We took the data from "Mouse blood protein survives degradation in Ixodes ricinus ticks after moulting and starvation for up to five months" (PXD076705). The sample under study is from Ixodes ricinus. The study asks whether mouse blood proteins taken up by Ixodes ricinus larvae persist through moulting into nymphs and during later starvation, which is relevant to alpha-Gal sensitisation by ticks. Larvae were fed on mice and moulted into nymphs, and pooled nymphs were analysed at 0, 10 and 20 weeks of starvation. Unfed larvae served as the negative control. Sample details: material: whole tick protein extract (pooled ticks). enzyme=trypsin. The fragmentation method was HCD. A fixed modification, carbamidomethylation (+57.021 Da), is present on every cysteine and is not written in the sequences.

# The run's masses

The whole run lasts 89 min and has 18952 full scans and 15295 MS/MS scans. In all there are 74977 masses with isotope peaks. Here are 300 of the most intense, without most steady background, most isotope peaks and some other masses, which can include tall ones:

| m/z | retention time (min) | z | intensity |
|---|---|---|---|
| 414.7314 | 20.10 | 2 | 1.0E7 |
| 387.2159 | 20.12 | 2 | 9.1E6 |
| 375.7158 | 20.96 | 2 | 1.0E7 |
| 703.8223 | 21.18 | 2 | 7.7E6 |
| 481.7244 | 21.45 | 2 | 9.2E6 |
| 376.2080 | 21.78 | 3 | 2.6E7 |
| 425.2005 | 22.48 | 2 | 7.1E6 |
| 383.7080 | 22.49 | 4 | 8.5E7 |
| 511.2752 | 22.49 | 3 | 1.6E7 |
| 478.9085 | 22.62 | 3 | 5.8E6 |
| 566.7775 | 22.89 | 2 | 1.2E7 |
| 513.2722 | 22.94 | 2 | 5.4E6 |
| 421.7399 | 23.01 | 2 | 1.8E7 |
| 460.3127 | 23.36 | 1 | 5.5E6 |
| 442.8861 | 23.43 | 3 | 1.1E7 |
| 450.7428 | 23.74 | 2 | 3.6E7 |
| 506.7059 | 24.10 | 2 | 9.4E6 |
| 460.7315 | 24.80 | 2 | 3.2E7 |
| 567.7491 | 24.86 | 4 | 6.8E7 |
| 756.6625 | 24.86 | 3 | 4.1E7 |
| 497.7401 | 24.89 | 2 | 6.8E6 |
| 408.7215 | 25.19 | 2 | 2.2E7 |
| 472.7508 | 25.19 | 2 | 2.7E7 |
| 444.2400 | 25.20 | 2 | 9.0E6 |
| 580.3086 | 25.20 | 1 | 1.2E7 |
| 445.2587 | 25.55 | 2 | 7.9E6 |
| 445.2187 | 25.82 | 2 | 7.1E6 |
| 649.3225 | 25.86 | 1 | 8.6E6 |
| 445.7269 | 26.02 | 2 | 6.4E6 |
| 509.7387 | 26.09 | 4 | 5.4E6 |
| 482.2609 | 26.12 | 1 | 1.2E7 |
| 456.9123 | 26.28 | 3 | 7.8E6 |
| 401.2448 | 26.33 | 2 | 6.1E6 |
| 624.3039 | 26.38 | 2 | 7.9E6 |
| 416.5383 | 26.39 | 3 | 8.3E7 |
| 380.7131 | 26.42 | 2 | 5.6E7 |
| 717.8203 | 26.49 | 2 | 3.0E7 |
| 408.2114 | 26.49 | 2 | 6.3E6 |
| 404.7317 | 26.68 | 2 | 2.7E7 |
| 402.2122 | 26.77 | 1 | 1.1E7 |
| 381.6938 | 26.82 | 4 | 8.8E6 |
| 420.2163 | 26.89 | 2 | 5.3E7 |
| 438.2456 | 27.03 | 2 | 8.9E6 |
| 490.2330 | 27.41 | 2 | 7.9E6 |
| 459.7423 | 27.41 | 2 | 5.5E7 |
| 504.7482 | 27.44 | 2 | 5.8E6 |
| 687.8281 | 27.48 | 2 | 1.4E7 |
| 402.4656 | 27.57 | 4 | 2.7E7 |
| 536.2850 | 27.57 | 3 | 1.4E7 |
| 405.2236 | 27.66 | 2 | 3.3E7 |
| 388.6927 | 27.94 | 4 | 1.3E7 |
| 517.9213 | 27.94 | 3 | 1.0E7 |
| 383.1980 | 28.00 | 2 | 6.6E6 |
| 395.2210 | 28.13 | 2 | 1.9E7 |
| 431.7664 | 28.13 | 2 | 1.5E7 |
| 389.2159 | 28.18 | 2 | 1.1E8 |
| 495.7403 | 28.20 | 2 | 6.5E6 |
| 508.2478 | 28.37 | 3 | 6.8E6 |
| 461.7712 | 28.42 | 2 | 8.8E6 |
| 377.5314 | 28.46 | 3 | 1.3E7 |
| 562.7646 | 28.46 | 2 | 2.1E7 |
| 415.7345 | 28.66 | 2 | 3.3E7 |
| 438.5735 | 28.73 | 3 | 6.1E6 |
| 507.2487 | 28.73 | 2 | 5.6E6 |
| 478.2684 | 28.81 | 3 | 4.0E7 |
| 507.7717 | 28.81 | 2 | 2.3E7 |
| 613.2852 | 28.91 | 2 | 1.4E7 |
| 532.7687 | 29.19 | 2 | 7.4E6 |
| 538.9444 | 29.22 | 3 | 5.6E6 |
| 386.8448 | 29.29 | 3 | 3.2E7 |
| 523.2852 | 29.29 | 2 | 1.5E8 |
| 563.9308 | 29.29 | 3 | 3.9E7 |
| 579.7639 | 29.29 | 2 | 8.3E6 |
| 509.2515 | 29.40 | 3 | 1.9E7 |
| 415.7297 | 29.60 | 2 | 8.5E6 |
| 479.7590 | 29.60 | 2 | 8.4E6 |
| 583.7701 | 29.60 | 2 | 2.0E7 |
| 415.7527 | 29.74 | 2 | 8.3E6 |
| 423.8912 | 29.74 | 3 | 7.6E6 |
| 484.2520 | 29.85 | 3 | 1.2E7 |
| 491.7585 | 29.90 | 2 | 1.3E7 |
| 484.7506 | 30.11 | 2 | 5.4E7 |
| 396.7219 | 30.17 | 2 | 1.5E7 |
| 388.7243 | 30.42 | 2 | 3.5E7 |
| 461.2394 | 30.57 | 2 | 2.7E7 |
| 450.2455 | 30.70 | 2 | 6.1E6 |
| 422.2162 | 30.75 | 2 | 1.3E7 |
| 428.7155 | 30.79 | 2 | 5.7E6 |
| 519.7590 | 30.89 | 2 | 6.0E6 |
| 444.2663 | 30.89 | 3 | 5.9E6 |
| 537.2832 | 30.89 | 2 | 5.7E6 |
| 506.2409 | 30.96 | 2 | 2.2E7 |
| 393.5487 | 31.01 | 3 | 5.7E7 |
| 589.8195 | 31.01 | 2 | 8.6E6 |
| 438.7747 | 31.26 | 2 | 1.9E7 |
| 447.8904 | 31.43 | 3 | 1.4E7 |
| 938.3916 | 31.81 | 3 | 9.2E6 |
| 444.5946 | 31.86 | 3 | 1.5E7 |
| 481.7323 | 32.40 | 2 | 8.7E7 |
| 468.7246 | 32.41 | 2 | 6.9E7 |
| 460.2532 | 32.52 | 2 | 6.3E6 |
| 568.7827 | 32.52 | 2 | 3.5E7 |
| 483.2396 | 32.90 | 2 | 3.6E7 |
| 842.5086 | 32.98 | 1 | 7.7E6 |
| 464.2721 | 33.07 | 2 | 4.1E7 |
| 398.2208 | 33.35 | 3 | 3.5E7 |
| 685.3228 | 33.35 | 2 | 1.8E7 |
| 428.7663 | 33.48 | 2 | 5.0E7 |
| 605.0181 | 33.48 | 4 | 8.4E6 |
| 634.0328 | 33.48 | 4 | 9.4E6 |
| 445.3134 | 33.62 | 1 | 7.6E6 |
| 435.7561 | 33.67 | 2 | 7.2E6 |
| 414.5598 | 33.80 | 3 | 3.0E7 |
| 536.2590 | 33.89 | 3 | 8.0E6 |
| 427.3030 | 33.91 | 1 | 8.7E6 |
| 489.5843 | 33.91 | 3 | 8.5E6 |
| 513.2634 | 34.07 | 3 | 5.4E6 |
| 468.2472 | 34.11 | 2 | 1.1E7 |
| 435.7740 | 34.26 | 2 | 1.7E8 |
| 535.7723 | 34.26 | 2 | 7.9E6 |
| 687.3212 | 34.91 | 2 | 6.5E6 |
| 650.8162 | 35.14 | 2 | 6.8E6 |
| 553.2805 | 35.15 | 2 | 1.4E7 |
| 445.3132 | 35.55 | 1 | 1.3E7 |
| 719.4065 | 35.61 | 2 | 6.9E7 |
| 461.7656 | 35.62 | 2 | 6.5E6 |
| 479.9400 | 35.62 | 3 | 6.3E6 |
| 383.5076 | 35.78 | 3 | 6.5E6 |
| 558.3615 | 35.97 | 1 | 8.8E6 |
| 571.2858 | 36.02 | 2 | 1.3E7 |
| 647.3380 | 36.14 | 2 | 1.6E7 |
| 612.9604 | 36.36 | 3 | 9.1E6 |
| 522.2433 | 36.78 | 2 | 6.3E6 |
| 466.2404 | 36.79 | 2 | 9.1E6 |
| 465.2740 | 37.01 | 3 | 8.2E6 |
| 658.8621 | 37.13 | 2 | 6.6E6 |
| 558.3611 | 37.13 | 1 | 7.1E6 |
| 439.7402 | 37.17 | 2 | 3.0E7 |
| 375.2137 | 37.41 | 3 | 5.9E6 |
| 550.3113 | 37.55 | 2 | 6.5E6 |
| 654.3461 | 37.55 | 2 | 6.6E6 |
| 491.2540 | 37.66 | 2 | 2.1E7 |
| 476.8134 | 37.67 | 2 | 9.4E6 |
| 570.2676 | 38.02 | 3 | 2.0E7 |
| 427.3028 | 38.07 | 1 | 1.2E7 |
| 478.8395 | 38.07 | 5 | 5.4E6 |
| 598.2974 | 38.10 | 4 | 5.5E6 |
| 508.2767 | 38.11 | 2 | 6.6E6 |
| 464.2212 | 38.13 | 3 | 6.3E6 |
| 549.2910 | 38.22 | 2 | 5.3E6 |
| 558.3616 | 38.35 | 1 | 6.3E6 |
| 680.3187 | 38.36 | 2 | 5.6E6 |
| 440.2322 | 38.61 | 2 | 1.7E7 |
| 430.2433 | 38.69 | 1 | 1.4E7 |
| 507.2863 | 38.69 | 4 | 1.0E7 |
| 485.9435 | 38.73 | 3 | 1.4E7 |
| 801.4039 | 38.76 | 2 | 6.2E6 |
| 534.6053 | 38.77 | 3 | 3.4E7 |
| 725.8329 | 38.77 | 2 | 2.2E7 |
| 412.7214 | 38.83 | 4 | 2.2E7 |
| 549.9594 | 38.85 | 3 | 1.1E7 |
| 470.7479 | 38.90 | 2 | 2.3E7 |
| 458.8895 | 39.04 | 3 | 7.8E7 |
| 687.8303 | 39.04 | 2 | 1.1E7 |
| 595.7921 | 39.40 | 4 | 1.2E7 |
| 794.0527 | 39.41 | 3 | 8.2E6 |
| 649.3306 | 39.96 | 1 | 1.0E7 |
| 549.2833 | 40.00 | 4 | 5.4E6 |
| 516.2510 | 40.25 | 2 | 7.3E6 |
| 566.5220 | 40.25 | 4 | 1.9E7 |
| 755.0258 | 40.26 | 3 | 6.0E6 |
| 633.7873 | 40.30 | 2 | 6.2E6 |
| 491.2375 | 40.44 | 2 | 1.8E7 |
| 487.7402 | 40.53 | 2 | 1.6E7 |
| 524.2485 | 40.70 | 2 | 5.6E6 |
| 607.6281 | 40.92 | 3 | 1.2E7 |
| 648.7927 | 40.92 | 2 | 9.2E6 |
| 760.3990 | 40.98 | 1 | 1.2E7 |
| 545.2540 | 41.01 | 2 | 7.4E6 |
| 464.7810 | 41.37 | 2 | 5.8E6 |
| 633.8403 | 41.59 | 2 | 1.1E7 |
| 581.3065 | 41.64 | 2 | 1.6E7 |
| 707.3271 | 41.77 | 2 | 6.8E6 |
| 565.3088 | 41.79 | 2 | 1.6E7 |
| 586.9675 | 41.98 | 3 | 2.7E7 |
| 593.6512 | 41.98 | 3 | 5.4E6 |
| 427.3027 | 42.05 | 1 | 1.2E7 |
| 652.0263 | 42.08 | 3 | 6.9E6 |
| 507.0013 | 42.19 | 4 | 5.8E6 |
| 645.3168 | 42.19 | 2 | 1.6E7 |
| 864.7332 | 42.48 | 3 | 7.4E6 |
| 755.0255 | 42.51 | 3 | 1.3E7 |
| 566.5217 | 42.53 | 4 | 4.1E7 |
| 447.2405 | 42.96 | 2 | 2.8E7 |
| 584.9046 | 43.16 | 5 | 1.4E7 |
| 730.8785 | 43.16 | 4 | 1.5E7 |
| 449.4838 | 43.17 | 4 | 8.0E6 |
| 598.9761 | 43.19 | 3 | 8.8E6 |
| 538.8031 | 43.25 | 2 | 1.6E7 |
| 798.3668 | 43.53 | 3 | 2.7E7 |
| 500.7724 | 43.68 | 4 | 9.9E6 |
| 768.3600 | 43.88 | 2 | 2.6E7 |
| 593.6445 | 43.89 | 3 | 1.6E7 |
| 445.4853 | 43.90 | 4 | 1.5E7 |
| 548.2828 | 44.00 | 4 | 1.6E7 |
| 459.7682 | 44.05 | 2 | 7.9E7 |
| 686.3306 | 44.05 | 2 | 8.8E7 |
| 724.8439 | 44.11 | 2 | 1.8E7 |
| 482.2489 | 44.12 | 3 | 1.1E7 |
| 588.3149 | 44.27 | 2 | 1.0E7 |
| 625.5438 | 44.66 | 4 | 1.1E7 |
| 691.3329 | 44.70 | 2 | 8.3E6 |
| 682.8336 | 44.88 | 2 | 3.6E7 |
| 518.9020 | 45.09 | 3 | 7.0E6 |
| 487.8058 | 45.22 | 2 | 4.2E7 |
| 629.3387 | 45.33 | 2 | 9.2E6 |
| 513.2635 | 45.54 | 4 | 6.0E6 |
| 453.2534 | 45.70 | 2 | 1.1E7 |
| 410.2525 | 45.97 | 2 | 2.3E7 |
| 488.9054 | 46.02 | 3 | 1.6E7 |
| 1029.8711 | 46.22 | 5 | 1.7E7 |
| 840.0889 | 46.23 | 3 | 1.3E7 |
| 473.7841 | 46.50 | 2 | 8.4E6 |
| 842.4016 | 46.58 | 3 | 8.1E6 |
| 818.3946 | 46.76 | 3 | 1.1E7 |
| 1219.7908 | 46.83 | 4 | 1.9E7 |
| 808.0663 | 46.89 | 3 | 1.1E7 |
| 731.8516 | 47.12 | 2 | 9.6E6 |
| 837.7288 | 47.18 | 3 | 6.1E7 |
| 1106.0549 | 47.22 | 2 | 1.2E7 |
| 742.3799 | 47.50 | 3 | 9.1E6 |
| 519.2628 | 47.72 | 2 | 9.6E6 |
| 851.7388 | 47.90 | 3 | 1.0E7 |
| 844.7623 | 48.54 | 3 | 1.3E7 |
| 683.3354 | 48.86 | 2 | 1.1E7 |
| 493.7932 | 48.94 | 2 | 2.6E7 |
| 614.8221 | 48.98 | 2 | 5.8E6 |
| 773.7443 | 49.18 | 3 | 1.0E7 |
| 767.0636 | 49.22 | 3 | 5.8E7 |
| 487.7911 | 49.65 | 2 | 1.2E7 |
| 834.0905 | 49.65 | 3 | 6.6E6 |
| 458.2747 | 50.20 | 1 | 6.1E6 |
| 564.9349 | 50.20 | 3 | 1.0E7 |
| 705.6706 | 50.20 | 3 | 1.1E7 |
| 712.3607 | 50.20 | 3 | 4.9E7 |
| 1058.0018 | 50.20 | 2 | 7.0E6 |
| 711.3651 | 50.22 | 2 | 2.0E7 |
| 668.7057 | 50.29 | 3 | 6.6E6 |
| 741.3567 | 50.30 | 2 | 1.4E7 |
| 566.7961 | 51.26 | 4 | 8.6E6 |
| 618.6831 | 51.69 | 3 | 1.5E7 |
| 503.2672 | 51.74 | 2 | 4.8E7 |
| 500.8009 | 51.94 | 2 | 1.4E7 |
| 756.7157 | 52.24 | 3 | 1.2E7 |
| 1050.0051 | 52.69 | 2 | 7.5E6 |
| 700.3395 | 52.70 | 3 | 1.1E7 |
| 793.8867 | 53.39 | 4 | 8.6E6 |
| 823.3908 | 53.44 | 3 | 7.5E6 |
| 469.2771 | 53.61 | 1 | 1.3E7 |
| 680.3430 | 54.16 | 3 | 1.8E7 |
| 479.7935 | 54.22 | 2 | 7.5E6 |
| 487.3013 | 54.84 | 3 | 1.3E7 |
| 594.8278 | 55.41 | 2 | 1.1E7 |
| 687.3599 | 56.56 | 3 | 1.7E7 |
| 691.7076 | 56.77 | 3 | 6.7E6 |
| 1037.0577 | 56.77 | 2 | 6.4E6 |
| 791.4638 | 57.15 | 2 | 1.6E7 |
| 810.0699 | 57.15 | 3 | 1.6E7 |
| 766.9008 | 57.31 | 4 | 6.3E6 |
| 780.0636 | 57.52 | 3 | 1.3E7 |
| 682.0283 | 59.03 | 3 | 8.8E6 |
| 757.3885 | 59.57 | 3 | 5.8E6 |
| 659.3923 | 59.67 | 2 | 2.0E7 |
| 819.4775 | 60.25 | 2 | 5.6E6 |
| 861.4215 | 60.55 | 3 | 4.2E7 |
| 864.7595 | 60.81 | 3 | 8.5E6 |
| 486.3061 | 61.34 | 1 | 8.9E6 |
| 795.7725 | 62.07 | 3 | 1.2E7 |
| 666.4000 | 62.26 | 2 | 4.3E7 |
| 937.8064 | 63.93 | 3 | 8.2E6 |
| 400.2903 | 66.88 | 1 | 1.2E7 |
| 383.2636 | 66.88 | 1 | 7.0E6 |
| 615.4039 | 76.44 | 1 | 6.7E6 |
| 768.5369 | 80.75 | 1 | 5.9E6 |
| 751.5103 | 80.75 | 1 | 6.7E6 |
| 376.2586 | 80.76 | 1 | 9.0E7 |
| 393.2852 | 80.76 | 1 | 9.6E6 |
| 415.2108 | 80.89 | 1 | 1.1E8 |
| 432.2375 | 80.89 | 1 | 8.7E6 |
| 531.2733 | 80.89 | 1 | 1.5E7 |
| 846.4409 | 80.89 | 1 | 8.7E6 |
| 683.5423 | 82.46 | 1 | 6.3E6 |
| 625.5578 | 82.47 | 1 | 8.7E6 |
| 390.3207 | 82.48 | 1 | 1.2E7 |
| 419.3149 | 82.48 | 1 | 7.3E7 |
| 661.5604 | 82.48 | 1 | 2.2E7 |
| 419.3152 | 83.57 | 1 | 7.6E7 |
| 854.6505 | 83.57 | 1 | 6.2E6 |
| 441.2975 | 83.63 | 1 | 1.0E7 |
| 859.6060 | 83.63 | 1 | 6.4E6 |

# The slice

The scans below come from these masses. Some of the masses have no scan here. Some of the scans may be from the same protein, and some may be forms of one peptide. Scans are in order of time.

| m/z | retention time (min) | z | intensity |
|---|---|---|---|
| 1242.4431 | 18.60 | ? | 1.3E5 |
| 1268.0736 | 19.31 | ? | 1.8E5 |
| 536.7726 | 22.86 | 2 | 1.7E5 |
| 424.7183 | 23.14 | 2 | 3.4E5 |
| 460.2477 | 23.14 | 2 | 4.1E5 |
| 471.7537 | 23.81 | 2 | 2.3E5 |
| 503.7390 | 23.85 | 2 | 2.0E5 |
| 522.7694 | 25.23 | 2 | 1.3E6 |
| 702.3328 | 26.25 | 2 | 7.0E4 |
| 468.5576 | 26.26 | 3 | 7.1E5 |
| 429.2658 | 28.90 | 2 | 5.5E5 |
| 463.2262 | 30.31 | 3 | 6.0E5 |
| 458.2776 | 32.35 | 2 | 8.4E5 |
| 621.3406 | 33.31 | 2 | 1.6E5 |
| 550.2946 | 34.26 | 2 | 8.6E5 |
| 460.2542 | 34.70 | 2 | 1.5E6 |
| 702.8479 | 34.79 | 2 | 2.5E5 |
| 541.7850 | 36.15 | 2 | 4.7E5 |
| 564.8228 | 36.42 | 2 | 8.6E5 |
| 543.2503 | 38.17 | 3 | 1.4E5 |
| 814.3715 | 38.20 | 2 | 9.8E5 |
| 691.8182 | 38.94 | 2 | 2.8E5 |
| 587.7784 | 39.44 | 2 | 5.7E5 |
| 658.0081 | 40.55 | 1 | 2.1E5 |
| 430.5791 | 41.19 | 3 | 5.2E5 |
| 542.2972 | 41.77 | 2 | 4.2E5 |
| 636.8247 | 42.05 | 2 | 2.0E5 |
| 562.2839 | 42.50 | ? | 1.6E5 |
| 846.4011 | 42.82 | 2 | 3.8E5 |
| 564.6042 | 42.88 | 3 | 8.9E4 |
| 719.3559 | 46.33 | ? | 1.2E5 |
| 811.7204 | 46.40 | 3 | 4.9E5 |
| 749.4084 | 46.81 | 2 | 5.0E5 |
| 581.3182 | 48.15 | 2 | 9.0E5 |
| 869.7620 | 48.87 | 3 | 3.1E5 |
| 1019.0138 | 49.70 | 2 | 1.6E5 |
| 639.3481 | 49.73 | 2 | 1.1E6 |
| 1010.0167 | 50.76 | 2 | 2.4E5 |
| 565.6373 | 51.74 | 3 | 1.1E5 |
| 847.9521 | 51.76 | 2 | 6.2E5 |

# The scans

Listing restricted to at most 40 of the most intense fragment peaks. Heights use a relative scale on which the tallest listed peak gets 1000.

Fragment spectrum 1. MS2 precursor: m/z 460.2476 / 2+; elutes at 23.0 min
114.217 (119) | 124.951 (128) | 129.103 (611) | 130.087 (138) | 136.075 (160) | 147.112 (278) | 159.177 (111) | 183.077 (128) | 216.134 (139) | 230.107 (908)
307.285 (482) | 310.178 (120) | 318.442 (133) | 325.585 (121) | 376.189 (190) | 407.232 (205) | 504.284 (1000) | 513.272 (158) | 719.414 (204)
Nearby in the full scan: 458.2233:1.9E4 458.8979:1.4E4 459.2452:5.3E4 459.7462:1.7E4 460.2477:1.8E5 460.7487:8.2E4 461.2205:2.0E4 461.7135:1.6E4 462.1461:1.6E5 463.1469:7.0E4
Possible peptides:
1) [Acetyl]-SASKPPYK | 99%
From: Adenosylhomocysteinase (A0A0K8R690)
Fragment assignments: 147.11 y1, 310.18 y2, 407.23 y3, 504.28 y4, 719.41 y6, 513.27 b5, 129.10 y1-H2O, 130.09 y1-NH3, 183.08 b2-H2O, 216.13 int(SK), 136.08 imm Y

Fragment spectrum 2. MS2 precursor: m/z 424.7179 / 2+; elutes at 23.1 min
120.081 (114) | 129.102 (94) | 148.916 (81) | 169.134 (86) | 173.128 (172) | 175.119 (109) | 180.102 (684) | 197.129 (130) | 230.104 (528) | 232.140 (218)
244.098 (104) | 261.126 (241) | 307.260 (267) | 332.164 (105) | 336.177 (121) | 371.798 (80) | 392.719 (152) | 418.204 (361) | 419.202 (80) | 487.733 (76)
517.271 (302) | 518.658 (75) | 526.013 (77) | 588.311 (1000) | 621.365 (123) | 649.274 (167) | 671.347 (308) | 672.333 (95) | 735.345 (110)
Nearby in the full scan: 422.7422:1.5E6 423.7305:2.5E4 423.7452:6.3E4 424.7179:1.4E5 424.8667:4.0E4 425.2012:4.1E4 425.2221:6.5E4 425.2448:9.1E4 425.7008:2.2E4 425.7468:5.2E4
Possible peptides:
1) IM[Oxidation]AVGEGR | 99%
From: Putative wd40 repeat stress protein/actin (A0A131Y3J7)
Fragment assignments: 175.12 y1, 232.14 y2, 418.20 y4, 517.27 y5, 588.31 y6, 735.35 y7, 261.13 b2, 332.16 b3, 671.35 y7-CH4SO, 197.13 b2-CH4SO, 392.72 parent-CH4SO++

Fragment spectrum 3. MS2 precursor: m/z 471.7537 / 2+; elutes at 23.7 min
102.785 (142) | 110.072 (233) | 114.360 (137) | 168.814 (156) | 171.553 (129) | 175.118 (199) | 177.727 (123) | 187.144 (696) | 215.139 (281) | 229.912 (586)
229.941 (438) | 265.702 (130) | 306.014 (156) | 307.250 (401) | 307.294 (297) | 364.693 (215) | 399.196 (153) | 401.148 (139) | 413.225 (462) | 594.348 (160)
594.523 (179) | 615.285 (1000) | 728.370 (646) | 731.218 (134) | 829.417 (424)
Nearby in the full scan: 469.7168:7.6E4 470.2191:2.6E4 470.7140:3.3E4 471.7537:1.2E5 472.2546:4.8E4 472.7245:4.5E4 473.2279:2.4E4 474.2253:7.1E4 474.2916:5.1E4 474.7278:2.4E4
Possible peptides:
1) LTISDHTR | 99%
From: Putative wd40 repeat stress protein/actin (A0A131Y3J7)
Fragment assignments: 175.12 y1, 413.23 y3, 615.29 y5, 728.37 y6, 829.42 y7, 215.14 b2, 187.14 a2, 110.07 imm H

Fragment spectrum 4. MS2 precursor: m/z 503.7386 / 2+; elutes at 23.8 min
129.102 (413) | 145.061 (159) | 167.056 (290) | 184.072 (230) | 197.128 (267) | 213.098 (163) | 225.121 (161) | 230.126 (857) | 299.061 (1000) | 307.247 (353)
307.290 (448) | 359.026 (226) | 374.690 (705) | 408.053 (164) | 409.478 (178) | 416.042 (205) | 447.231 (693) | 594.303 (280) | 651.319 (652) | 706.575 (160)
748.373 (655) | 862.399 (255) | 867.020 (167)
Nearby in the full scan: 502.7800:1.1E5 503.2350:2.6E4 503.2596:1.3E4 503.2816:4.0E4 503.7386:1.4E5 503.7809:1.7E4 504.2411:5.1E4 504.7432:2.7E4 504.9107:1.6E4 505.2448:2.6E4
Possible peptides:
1) GSGGPGFGQSR | 99%
From: Putative glycine-rich secreted protein 95 (A0A6B0USC3)
Fragment assignments: 447.23 y4, 594.30 y5, 651.32 y6, 748.37 y7, 374.69 y7++, 145.06 b2, 184.07 b3-H2O

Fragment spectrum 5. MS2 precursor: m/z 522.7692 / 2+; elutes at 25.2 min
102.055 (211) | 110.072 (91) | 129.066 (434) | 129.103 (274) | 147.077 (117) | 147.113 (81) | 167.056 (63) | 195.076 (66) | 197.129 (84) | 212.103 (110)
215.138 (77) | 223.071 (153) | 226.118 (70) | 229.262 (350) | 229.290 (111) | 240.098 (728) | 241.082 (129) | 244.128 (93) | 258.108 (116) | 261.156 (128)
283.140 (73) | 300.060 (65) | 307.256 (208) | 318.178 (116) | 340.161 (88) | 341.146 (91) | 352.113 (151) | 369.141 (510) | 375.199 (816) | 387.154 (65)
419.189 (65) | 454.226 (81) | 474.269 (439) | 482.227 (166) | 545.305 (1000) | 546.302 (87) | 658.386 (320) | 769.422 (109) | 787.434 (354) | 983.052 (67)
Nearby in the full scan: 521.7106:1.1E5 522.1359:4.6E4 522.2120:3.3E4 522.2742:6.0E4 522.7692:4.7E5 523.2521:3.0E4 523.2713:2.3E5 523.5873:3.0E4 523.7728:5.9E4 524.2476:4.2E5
Possible peptides:
1) EQEIAVGGNK | 99%
From: Putative wd40 repeat stress protein/actin (A0A131Y3J7)
Fragment assignments: 147.11 y1, 261.16 y2, 318.18 y3, 375.20 y4, 474.27 y5, 545.31 y6, 658.39 y7, 787.43 y8, 258.11 b2, 387.15 b3, 129.10 y1-H2O, 244.13 y2-NH3, 769.42 y8-H2O, 240.10 b2-H2O, 241.08 b2-NH3, 369.14 b3-H2O, 482.23 b4-H2O, 102.06 a1

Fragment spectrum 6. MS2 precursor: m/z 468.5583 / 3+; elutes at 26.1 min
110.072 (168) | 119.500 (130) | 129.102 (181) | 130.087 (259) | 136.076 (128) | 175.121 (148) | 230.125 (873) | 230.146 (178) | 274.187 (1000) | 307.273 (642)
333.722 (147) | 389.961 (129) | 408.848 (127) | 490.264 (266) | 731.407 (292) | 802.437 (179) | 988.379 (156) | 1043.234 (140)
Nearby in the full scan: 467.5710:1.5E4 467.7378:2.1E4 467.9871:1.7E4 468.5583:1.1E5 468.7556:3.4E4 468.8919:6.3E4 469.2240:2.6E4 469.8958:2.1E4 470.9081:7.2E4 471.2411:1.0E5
Possible peptides:
1) TTM[Oxidation]DHAGAITDVR | 90%
From: Putative wd40 repeat stress protein/actin (A0A131Y3J7)
Fragment assignments: 175.12 y1, 274.19 y2, 490.26 y4, 731.41 y7, 802.44 y8, 110.07 imm H

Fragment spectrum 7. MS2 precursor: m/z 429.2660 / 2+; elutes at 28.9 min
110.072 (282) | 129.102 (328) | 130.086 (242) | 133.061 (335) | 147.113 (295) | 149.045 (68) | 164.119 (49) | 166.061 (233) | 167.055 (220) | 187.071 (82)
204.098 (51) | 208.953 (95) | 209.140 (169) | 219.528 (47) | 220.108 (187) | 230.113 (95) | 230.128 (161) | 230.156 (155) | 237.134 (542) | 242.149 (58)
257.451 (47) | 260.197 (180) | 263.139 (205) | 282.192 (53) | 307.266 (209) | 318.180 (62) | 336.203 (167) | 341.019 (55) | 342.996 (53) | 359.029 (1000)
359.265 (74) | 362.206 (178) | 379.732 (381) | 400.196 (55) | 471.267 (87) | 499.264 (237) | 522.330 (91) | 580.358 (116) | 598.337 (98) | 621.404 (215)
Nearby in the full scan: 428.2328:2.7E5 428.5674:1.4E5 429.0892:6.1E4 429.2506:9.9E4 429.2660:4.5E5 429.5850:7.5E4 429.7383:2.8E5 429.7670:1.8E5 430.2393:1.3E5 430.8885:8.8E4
Possible peptides:
1) VHVYVLK | 99%
From: Putative wd40 repeat stress protein/actin (A0A131Y3J7)
Fragment assignments: 147.11 y1, 260.20 y2, 359.27 y3, 522.33 y4, 379.73 y6++, 237.13 b2, 336.20 b3, 499.26 b4, 598.34 b5, 129.10 y1-H2O, 130.09 y1-NH3, 209.14 a2, 263.14 int(VY), 362.21 int(VYV), 400.20 int(HVY), 110.07 imm H

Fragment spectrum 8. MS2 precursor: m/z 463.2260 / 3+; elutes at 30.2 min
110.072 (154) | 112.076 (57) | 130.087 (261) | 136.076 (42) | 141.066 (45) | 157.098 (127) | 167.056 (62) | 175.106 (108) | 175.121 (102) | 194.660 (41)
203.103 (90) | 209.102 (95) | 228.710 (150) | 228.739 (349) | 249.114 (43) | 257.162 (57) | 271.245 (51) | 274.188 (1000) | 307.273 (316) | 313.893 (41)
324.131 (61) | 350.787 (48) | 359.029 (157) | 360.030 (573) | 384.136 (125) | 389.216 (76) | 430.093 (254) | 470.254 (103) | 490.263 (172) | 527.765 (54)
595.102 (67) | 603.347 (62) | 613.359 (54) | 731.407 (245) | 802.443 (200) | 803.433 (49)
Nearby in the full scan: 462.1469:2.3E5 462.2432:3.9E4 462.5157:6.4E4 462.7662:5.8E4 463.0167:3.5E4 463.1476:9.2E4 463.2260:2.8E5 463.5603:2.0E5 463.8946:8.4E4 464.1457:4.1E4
Relative to scan 6, this peptide measures about 16.00 Da lighter. Shared peaks include scan 6's y1, y2, y4, y7 and y8.
Possible peptides:
1) TTMDHAGAITDVR | 99%
From: Putative wd40 repeat stress protein/actin (A0A131Y3J7)
Fragment assignments: 175.12 y1, 274.19 y2, 389.22 y3, 490.26 y4, 603.35 y5, 731.41 y7, 802.44 y8, 470.25 y9++, 527.77 y10++, 203.10 b2, 257.16 y2-NH3, 175.11 a2, 209.10 int(HA), 324.13 int(DHA), 384.14 int(MDH), 110.07 imm H

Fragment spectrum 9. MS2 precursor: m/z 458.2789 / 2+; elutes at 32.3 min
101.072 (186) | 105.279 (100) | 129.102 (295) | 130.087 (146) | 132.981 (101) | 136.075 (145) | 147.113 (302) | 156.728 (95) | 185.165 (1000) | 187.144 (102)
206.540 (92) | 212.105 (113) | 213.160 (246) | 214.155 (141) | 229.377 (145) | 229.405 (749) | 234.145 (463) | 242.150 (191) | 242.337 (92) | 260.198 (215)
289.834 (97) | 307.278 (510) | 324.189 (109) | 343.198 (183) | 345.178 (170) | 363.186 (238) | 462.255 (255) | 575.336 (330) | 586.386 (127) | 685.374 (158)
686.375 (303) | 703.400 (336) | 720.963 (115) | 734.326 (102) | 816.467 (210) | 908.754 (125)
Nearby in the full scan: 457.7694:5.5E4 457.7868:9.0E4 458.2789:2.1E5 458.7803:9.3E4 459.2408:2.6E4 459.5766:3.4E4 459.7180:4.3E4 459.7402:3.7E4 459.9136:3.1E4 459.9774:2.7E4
Possible peptides:
1) VLQIVESK | 99%
From: Putative thioredoxin (V5HSA4)
Fragment assignments: 147.11 y1, 234.15 y2, 363.19 y3, 462.26 y4, 575.34 y5, 703.40 y6, 213.16 b2, 129.10 y1-H2O, 130.09 y1-NH3, 345.18 y3-H2O, 686.38 y6-NH3, 343.20 y6-H2O++, 324.19 b3-NH3, 185.17 a2, 214.16 int(LQ-CO), 242.15 int(LQ), 101.07 imm Q

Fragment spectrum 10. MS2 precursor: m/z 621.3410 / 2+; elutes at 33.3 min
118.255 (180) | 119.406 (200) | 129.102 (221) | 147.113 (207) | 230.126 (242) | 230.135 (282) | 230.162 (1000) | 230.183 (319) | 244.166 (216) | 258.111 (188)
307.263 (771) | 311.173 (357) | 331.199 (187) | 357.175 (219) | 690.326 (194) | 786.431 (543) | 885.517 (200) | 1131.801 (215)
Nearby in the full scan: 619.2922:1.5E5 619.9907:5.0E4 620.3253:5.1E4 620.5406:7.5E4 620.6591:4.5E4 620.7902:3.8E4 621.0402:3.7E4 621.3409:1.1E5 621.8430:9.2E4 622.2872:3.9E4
Possible peptides:
1) EGAVVVEQVSPK | 99%
From: Putative muscle m-line assembly protein unc-89 (A0A131XTW8)
Fragment assignments: 147.11 y1, 244.17 y2, 331.20 y3, 786.43 y7, 885.52 y8, 258.11 b3, 357.18 b4, 129.10 y1-H2O

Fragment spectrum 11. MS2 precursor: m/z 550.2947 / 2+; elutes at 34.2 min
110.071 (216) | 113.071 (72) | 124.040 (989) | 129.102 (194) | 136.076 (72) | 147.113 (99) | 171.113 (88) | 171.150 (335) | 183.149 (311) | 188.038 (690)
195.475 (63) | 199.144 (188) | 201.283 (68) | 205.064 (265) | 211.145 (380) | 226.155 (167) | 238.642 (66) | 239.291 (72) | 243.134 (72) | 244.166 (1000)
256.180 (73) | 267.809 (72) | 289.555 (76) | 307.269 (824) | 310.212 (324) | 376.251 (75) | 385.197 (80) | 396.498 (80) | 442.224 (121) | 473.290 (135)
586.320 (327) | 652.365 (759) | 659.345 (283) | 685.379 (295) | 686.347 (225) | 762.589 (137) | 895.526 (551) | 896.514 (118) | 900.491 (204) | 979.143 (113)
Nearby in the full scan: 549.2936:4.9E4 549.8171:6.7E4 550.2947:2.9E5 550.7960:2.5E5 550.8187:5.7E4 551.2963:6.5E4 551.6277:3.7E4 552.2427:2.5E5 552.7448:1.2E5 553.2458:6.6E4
Possible peptides:
1) GM[Oxidation]PLVLGGDPK | 99%
From: Putative wd40 repeat stress protein/actin (A0A131Y3J7)
Fragment assignments: 147.11 y1, 244.17 y2, 586.32 y6, 895.53 y9, 205.06 b2, 129.10 y1-H2O, 226.16 y2-H2O, 310.21 int(PLV)

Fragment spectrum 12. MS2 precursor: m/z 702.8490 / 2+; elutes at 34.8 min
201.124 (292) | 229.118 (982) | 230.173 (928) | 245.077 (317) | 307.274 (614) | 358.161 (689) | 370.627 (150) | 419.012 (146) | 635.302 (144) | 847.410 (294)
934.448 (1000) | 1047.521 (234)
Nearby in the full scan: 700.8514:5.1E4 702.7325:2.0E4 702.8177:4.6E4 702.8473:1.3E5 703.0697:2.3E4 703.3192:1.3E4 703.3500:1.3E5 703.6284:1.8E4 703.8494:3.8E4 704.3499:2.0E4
Possible peptides:
1) LDEISGANEESIK | 90%
From: Putative thioredoxin (V5HSA4)
Fragment assignments: 847.41 y8, 934.45 y9, 229.12 b2, 358.16 b3, 201.12 a2, 245.08 int(DE)

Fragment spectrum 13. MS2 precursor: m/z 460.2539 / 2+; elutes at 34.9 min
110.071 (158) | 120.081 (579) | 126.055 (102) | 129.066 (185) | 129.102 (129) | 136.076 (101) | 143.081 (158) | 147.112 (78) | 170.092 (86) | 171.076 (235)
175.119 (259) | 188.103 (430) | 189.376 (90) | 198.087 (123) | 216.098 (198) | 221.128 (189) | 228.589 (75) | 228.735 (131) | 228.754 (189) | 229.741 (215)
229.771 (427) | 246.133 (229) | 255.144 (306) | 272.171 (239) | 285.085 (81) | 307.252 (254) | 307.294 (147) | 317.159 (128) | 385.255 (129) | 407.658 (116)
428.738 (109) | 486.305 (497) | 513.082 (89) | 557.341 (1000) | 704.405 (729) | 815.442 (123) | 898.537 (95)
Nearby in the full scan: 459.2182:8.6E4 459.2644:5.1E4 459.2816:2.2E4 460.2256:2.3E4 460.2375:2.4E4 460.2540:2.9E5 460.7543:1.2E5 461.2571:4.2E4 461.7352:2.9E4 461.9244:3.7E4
Possible peptides:
1) NTFATLPR | 99%
From: Putative wd40 repeat stress protein/actin (A0A131Y3J7)
Fragment assignments: 175.12 y1, 272.17 y2, 385.26 y3, 486.31 y4, 557.34 y5, 704.41 y6, 216.10 b2, 255.14 y2-NH3, 198.09 b2-H2O, 188.10 a2, 120.08 imm F

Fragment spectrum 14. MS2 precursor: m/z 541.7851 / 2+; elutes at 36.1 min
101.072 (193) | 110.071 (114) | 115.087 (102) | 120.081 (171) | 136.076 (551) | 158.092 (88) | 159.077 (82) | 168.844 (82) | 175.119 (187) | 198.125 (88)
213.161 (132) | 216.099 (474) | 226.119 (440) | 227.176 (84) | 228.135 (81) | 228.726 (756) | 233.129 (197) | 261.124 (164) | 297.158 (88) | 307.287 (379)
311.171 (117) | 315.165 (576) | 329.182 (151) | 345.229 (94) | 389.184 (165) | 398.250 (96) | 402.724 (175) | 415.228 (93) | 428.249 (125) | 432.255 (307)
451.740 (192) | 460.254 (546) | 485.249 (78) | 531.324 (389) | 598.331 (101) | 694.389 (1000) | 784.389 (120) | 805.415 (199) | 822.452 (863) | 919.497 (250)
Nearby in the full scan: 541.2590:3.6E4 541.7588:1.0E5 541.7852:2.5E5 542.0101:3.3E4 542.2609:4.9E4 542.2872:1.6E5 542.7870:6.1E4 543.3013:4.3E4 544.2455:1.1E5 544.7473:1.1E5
Possible peptides:
1) YPQYVSGIR | 99%
From: Adenosylhomocysteinase (A0A0K8R690)
Fragment assignments: 175.12 y1, 345.23 y3, 432.26 y4, 531.32 y5, 694.39 y6, 822.45 y7, 919.50 y8, 460.25 y8++, 261.12 b2, 389.18 b3, 158.09 y1-NH3, 415.23 y4-NH3, 805.42 y7-NH3, 402.72 y7-H2O++, 451.74 y8-NH3++, 233.13 a2, 198.13 int(PQ-CO), 226.12 int(PQ), 101.07 imm Q, 136.08 imm Y

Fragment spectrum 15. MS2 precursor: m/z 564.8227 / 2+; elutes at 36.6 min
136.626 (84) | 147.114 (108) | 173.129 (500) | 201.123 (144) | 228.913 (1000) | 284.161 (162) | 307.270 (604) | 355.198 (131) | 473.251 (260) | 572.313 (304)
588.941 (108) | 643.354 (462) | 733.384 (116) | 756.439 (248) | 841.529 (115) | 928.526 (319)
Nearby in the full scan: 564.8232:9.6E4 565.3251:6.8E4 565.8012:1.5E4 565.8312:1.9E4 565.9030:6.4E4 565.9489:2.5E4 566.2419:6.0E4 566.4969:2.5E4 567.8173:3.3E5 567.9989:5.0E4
Possible peptides:
1) SITALAVSPNR | 99%
From: Putative wd40 repeat stress protein/actin (A0A131Y3J7)
Fragment assignments: 473.25 y4, 572.31 y5, 643.35 y6, 756.44 y7, 928.53 y9, 201.12 b2, 284.16 b3-H2O, 355.20 b4-H2O, 173.13 a2

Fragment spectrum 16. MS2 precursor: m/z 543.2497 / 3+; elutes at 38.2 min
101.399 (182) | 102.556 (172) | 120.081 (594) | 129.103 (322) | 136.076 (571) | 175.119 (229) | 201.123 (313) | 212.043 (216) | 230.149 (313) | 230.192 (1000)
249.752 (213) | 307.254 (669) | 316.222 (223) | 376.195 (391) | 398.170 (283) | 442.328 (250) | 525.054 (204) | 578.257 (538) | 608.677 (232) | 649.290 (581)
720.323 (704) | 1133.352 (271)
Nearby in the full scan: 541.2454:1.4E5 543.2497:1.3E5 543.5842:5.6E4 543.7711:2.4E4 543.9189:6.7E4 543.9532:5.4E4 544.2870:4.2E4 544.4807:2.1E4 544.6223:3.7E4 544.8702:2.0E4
Possible peptides:
1) FSPDGQYLAASDSNR | 90%
From: Putative wd40 repeat stress protein/actin (A0A131Y3J7)
Fragment assignments: 175.12 y1, 376.20 y3, 578.26 y5, 649.29 y6, 720.32 y7, 398.17 int(PDGQ), 120.08 imm F, 136.08 imm Y

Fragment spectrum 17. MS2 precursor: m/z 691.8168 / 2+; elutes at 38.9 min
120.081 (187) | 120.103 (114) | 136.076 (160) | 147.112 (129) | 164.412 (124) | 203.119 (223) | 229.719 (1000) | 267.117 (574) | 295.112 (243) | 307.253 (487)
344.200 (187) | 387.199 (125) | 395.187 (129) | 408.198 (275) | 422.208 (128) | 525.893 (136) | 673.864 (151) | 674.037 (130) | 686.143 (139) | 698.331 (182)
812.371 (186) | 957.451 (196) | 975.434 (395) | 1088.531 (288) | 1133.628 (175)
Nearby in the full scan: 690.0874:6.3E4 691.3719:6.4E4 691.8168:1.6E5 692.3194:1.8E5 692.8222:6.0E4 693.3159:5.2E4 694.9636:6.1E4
Possible peptides:
1) M[Oxidation]FLYNASTYEK | 99%
From: Putative wd40 repeat stress protein/actin (A0A131Y3J7)
Fragment assignments: 147.11 y1, 698.33 y6, 812.37 y7, 975.43 y8, 1088.53 y9, 295.11 b2, 408.20 b3, 267.12 a2, 120.08 imm F, 136.08 imm Y

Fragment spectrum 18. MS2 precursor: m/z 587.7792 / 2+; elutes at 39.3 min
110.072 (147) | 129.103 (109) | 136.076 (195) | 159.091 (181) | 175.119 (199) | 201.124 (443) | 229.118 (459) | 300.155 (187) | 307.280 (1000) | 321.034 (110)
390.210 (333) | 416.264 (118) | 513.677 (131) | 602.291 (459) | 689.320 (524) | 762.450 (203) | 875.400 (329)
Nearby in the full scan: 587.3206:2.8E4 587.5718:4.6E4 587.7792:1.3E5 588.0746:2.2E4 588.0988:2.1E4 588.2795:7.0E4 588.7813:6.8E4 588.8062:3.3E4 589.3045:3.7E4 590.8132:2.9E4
Possible peptides:
1) DLAWSPDSQR | 99%
From: Putative wd40 repeat stress protein/actin (A0A131Y3J7)
Fragment assignments: 175.12 y1, 390.21 y3, 602.29 y5, 689.32 y6, 875.40 y7, 229.12 b2, 300.16 b3, 201.12 a2, 159.09 imm W

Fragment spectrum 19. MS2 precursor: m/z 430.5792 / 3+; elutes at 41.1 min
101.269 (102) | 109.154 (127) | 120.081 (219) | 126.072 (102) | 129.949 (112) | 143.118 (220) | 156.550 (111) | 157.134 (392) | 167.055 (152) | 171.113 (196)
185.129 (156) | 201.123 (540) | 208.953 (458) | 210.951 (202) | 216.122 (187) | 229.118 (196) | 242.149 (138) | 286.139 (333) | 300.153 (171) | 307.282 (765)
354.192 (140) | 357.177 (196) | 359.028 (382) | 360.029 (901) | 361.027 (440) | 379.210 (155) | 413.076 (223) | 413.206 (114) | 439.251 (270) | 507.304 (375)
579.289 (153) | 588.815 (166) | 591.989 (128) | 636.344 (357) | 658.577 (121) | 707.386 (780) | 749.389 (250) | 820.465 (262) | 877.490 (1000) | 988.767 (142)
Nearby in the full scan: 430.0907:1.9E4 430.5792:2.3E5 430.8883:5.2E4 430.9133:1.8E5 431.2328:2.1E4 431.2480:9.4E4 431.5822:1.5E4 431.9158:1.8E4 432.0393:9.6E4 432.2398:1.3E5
Possible peptides:
1) IADIGLAEFGRK | 99%
From: Adenosylhomocysteinase (A0A0K8R690)
Fragment assignments: 507.30 y4, 636.34 y5, 707.39 y6, 354.19 y6++, 820.47 y7, 877.49 y8, 439.25 y8++, 588.82 y11++, 185.13 b2, 300.15 b3, 157.13 a2, 242.15 int(GLA), 286.14 int(DIG), 357.18 int(ADIG), 120.08 imm F

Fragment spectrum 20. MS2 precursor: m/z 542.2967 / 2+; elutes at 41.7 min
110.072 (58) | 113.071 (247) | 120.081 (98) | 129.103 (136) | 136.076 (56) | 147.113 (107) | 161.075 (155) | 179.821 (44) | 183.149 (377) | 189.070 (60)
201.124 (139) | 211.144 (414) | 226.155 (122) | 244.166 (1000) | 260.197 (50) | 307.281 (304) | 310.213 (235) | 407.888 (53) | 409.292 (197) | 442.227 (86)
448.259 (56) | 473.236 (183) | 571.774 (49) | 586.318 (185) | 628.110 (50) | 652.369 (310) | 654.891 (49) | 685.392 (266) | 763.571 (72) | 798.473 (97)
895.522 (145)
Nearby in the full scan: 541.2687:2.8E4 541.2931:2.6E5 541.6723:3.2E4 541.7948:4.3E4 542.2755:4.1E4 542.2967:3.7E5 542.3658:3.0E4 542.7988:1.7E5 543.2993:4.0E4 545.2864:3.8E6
Relative to scan 11, this peptide measures about 16.00 Da lighter. The peaks in common include scan 11's y1, y2, y6 and y9. Moved by the same mass: scan 11's b2 to 189.07.
Possible peptides:
1) GMPLVLGGDPK | 99%
From: Putative wd40 repeat stress protein/actin (A0A131Y3J7)
Fragment assignments: 147.11 y1, 244.17 y2, 473.24 y5, 586.32 y6, 685.39 y7, 798.47 y8, 895.52 y9, 189.07 b2, 129.10 y1-H2O, 226.16 y2-H2O, 161.08 a2, 183.15 int(PL-CO), 211.14 int(PL), 310.21 int(PLV)

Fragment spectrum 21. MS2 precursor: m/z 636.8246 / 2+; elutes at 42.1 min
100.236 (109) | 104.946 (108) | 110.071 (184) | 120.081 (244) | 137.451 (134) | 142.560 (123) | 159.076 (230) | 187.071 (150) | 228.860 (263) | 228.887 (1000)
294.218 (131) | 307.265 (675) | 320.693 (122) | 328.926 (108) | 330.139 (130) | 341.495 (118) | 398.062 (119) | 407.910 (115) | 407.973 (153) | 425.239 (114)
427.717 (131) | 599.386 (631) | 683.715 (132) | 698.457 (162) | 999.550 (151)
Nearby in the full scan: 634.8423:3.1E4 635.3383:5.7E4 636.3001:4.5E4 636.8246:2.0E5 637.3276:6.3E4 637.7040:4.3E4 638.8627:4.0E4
Possible peptides:
1) DASGEDVPITLR | 90%
From: Putative muscle m-line assembly protein unc-89 (A0A131XTW8)
Fragment assignments: 599.39 y5, 698.46 y6, 999.55 y9, 187.07 b2, 159.08 a2, 425.24 int(DVPI)

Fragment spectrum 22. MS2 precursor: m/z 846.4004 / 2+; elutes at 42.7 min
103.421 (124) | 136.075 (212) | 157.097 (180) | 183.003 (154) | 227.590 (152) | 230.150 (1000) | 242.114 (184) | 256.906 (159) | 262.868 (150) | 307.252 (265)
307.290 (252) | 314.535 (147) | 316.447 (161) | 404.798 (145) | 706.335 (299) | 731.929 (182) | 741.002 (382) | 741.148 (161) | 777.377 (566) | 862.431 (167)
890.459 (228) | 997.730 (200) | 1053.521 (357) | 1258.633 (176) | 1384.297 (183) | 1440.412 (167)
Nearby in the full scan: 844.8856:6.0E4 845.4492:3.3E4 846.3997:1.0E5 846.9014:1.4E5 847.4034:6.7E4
Possible peptides:
1) YSPSGFYIASADQTGK | 90%
From: Putative wd40 repeat stress protein/actin (A0A131Y3J7)
Fragment assignments: 706.34 y7, 777.38 y8, 890.46 y9, 1053.52 y10, 242.11 int(PSG), 136.08 imm Y

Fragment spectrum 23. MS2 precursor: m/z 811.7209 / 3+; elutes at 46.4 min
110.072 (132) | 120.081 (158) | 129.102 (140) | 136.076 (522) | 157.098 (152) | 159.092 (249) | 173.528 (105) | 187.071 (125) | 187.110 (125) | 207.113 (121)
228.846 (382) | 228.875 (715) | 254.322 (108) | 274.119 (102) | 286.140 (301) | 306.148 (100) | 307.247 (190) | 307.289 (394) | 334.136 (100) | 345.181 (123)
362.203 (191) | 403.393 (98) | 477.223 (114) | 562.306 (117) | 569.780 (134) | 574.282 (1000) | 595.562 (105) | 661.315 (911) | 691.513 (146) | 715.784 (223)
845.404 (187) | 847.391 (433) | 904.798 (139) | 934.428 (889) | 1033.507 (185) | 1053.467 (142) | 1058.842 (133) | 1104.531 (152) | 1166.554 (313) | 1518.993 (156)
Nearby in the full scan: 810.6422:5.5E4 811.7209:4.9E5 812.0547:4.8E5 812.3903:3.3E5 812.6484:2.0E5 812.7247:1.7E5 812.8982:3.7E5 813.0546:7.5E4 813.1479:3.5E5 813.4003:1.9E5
Possible peptides:
1) VGEFGSPAHGGGIYAVSWSPDNTK | 99%
From: Putative wd40 repeat stress protein/actin (A0A131Y3J7)
Fragment assignments: 362.20 y3, 477.22 y4, 574.28 y5, 661.32 y6, 847.39 y7, 934.43 y8, 1033.51 y9, 1104.53 y10, 157.10 b2, 286.14 b3, 1053.47 b12, 1166.55 b13, 345.18 y3-NH3, 129.10 a2, 187.07 int(GE), 187.11 int(VS), 274.12 int(SW), 110.07 imm H, 120.08 imm F, 136.08 imm Y, 159.09 imm W

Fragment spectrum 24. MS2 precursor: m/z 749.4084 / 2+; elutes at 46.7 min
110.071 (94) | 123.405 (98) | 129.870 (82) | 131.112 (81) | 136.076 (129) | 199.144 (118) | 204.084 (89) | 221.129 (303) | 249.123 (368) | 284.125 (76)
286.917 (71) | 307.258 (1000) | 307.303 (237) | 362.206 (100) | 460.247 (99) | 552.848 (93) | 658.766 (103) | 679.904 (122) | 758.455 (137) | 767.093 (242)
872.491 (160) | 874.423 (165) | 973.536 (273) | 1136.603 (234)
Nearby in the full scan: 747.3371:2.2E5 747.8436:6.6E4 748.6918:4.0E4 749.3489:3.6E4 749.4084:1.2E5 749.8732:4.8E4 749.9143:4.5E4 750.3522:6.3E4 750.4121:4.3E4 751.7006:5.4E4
Possible peptides:
1) TFLYTNGNSVIIR | 90%
From: Putative wd40 repeat stress protein/actin (A0A131Y3J7)
Fragment assignments: 758.46 y7, 872.49 y8, 973.54 y9, 1136.60 y10, 249.12 b2, 362.21 b3, 221.13 a2, 136.08 imm Y

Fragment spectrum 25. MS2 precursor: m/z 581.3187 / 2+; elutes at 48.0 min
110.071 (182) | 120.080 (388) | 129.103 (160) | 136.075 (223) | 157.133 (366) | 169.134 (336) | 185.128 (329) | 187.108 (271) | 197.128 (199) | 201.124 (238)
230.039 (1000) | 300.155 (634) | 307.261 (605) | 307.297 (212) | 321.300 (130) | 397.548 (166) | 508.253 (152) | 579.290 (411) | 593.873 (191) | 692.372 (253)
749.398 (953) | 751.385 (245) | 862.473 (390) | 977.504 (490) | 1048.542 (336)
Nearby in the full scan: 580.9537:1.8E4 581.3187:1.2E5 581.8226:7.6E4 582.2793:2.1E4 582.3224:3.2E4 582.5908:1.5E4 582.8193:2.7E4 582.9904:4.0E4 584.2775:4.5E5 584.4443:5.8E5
Compared with scan 19, the neutral mass is about 128.09 Da lighter. The peaks in common include scan 19's b2 and b3. Shifted by that mass: scan 19's y5 to 508.25 (y4 here), y6 to 579.29 (y5 here), y7 to 692.37 (y6 here), y8 to 749.40 (y7 here).
Possible peptides:
1) IADIGLAEFGR | 99%
From: Adenosylhomocysteinase (A0A0K8R690)
Fragment assignments: 508.25 y4, 579.29 y5, 692.37 y6, 749.40 y7, 862.47 y8, 977.50 y9, 1048.54 y10, 185.13 b2, 300.16 b3, 157.13 a2, 120.08 imm F

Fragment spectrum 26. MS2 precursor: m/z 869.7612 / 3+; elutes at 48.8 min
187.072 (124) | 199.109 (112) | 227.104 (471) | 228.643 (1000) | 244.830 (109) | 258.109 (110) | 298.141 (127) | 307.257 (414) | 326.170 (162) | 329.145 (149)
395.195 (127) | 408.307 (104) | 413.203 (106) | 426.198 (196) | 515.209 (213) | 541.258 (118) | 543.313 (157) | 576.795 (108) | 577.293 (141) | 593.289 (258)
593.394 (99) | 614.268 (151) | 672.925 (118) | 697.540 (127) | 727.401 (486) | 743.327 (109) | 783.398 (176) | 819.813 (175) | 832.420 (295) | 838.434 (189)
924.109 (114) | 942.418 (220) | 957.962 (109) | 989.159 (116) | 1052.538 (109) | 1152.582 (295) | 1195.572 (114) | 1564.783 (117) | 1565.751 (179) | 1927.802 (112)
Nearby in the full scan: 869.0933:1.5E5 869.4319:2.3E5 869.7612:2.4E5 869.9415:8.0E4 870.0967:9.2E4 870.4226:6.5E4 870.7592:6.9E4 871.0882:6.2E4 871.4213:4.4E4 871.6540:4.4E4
Possible peptides:
1) DAEQAVEQAVPEVSPAEQPSPVAEK at M+2 | 90%
From: Putative kgd alpha-ketoglutarate decarboxylase (A0A131YAT9)
Fragment assignments: 543.31 y5, 727.40 y7, 1152.58 y11, 576.80 y11++, 1564.78 y15, 832.42 y16++, 187.07 b2, 515.21 b5, 614.27 b6, 743.33 b7, 942.42 b9, 838.43 y8-NH3, 298.14 int(PAE), 326.17 int(VPE), 329.15 int(AEQ), 413.20 int(PEVS), 426.20 int(PAEQ), 577.29 y11++ isotope

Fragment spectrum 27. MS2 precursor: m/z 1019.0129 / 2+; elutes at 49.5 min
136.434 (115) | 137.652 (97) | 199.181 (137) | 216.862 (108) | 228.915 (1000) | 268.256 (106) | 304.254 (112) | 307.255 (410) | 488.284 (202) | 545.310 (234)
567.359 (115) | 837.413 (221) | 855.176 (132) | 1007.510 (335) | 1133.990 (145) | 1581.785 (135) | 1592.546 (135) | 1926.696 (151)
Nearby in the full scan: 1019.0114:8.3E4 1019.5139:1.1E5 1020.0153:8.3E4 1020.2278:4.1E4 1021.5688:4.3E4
Possible peptides:
1) IITGSEDNTVGIYEGPPFK | 60%
2) another sequence or form | 40%
From: Putative wd40 repeat stress protein/actin (A0A131Y3J7), if the peptide is right
Fragment assignments: 488.28 y4, 545.31 y5, 837.41 y7, 1007.51 y9, 199.18 a2

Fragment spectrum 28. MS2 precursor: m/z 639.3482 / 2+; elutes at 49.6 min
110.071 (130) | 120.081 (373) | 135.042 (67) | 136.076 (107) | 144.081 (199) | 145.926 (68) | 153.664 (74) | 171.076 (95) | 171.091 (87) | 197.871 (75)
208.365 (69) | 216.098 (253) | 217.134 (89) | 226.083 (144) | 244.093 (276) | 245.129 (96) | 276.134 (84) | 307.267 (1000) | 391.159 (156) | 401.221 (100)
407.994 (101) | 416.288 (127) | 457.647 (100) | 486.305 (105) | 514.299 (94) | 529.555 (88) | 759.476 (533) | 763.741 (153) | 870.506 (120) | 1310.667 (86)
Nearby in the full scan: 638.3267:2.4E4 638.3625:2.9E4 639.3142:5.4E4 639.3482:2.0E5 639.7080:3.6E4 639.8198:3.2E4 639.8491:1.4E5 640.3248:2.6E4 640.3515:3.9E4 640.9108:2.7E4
Possible peptides:
1) NEFQPFVGIVK | 90%
From: Putative wd40 repeat stress protein/actin (A0A131Y3J7)
Fragment assignments: 416.29 y4, 759.48 y7, 244.09 b2, 391.16 b3, 870.51 y8-NH3, 226.08 b2-H2O, 216.10 a2, 401.22 int(PFVG), 514.30 int(PFVGI), 120.08 imm F

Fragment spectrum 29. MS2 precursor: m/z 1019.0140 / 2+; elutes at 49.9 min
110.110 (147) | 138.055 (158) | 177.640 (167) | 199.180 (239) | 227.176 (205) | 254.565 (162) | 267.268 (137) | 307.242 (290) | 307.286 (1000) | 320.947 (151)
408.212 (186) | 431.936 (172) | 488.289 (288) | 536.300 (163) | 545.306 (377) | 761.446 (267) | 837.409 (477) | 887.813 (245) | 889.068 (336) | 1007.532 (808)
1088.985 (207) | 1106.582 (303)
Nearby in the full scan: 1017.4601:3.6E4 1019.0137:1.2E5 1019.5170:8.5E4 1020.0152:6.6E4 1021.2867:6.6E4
Possible peptides:
1) IITGSEDNTVGIYEGPPFK | 90%
From: Putative wd40 repeat stress protein/actin (A0A131Y3J7)
Fragment assignments: 488.29 y4, 545.31 y5, 837.41 y7, 1007.53 y9, 1106.58 y10, 227.18 b2, 199.18 a2

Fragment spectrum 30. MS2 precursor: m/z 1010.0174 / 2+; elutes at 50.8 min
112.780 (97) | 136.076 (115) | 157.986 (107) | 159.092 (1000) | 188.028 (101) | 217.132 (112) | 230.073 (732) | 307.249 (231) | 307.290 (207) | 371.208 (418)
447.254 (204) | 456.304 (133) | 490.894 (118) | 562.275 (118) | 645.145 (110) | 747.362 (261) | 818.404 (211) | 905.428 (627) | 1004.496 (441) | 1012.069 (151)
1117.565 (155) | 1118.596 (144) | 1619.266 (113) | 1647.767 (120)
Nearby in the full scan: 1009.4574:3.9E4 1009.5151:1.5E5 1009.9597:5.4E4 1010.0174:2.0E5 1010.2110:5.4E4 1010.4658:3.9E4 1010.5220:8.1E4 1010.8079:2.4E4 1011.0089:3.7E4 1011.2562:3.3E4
Possible peptides:
1) LAWLDNSTIVSAGQDSNVK at M+1 | 90%
From: Putative wd40 repeat stress protein/actin (A0A131Y3J7)
Fragment assignments: 447.25 y4, 562.28 y5, 747.36 y7, 818.40 y8, 905.43 y9, 1004.50 y10, 1117.57 y11, 371.21 b3, 159.09 imm W

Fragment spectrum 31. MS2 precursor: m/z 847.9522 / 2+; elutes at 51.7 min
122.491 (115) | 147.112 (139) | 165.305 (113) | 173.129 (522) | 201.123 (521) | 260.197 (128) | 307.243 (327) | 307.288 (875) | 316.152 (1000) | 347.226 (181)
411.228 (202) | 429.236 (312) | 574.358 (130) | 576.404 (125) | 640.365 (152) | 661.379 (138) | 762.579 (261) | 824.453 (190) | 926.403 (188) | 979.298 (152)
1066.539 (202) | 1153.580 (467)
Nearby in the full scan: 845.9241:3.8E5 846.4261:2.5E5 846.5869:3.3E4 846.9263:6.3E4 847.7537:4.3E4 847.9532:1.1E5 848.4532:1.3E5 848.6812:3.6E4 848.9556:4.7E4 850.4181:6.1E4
Possible peptides:
1) SIDLLSNQYSNLSIK | 99%
From: Putative wd40 repeat stress protein/actin (A0A131Y3J7)
Fragment assignments: 147.11 y1, 260.20 y2, 347.23 y3, 574.36 y5, 661.38 y6, 824.45 y7, 1066.54 y9, 1153.58 y10, 201.12 b2, 316.15 b3, 429.24 b4, 411.23 b4-H2O, 173.13 a2

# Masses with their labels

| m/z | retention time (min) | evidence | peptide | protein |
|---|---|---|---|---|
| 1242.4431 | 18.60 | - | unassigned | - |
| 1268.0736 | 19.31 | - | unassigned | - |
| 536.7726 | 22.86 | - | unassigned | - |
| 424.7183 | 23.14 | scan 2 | IM[Oxidation]AVGEGR | Putative wd40 repeat stress protein/actin (A0A131Y3J7) |
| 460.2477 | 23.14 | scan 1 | [Acetyl]-SASKPPYK | Adenosylhomocysteinase (A0A0K8R690) |
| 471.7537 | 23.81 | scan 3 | LTISDHTR | Putative wd40 repeat stress protein/actin (A0A131Y3J7) |
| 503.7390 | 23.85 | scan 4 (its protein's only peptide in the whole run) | GSGGPGFGQSR | Putative glycine-rich secreted protein 95 (A0A6B0USC3) (rests on one peptide) |
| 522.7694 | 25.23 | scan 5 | EQEIAVGGNK | Putative wd40 repeat stress protein/actin (A0A131Y3J7) |
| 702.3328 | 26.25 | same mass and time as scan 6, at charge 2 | TTM[Oxidation]DHAGAITDVR | Putative wd40 repeat stress protein/actin (A0A131Y3J7) |
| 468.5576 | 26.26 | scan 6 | TTM[Oxidation]DHAGAITDVR | Putative wd40 repeat stress protein/actin (A0A131Y3J7) |
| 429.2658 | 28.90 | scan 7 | VHVYVLK | Putative wd40 repeat stress protein/actin (A0A131Y3J7) |
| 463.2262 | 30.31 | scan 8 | TTMDHAGAITDVR | Putative wd40 repeat stress protein/actin (A0A131Y3J7) |
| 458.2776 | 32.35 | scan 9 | VLQIVESK | Putative thioredoxin (V5HSA4) |
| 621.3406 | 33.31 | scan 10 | EGAVVVEQVSPK | Putative muscle m-line assembly protein unc-89 (A0A131XTW8) |
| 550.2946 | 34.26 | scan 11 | GM[Oxidation]PLVLGGDPK | Putative wd40 repeat stress protein/actin (A0A131Y3J7) |
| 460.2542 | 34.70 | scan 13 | NTFATLPR | Putative wd40 repeat stress protein/actin (A0A131Y3J7) |
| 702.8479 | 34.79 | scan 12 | LDEISGANEESIK | Putative thioredoxin (V5HSA4) |
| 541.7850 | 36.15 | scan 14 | YPQYVSGIR | Adenosylhomocysteinase (A0A0K8R690) |
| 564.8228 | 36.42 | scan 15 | SITALAVSPNR | Putative wd40 repeat stress protein/actin (A0A131Y3J7) |
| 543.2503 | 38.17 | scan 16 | FSPDGQYLAASDSNR | Putative wd40 repeat stress protein/actin (A0A131Y3J7) |
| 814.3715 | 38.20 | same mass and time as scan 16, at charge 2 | FSPDGQYLAASDSNR | Putative wd40 repeat stress protein/actin (A0A131Y3J7) |
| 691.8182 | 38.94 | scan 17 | M[Oxidation]FLYNASTYEK | Putative wd40 repeat stress protein/actin (A0A131Y3J7) |
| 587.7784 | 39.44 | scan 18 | DLAWSPDSQR | Putative wd40 repeat stress protein/actin (A0A131Y3J7) |
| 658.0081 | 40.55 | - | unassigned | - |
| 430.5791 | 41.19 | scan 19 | IADIGLAEFGRK | Adenosylhomocysteinase (A0A0K8R690) |
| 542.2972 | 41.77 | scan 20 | GMPLVLGGDPK | Putative wd40 repeat stress protein/actin (A0A131Y3J7) |
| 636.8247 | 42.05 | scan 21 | DASGEDVPITLR | Putative muscle m-line assembly protein unc-89 (A0A131XTW8) |
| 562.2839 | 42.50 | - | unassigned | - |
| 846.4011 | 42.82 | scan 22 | YSPSGFYIASADQTGK | Putative wd40 repeat stress protein/actin (A0A131Y3J7) |
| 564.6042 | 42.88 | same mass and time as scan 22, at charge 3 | YSPSGFYIASADQTGK | Putative wd40 repeat stress protein/actin (A0A131Y3J7) |
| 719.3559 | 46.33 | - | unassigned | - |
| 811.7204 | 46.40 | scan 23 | VGEFGSPAHGGGIYAVSWSPDNTK | Putative wd40 repeat stress protein/actin (A0A131Y3J7) |
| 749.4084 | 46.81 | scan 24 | TFLYTNGNSVIIR | Putative wd40 repeat stress protein/actin (A0A131Y3J7) |
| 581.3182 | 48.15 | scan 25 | IADIGLAEFGR | Adenosylhomocysteinase (A0A0K8R690) |
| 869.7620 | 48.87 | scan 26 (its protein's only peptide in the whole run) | DAEQAVEQAVPEVSPAEQPSPVAEK at M+2 | Putative kgd alpha-ketoglutarate decarboxylase (A0A131YAT9) (rests on one peptide) |
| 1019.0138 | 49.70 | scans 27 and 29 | IITGSEDNTVGIYEGPPFK | Putative wd40 repeat stress protein/actin (A0A131Y3J7) |
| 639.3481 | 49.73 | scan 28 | NEFQPFVGIVK | Putative wd40 repeat stress protein/actin (A0A131Y3J7) |
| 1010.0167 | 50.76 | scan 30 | LAWLDNSTIVSAGQDSNVK at M+1 | Putative wd40 repeat stress protein/actin (A0A131Y3J7) |
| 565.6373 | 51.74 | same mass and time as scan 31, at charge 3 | SIDLLSNQYSNLSIK | Putative wd40 repeat stress protein/actin (A0A131Y3J7) |
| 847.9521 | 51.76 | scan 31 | SIDLLSNQYSNLSIK | Putative wd40 repeat stress protein/actin (A0A131Y3J7) |

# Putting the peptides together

- Scans 1, 14, 19 and 25: 4 peptides of Adenosylhomocysteinase (A0A0K8R690). These scans cover residues 2-21 and 145-153 of its 434 residues.
- Scans 2, 3, 5, 6, 7, 8, 11, 13, 15, 16, 17, 18, 20, 22, 23, 24, 28, 29, 30 and 31: 18 peptides of Putative wd40 repeat stress protein/actin (A0A131Y3J7). These scans cover residues 7-14, 18-28, 31-43, 66-81, 96-124, 162-180, 183-190, 213-247, 321-331, 386-400, 451-460, 464-470, 478-505 and 577-595 of its 602 residues. Scan 27 may belong here too.
- Scans 9 and 12: 2 peptides of Putative thioredoxin (V5HSA4). These scans cover residues 2-9 and 95-107 of its 133 residues.
- Scans 10 and 21: 2 peptides of Putative muscle m-line assembly protein unc-89 (A0A131XTW8). These scans cover residues 68-79 and 307-318 of its 2462 residues.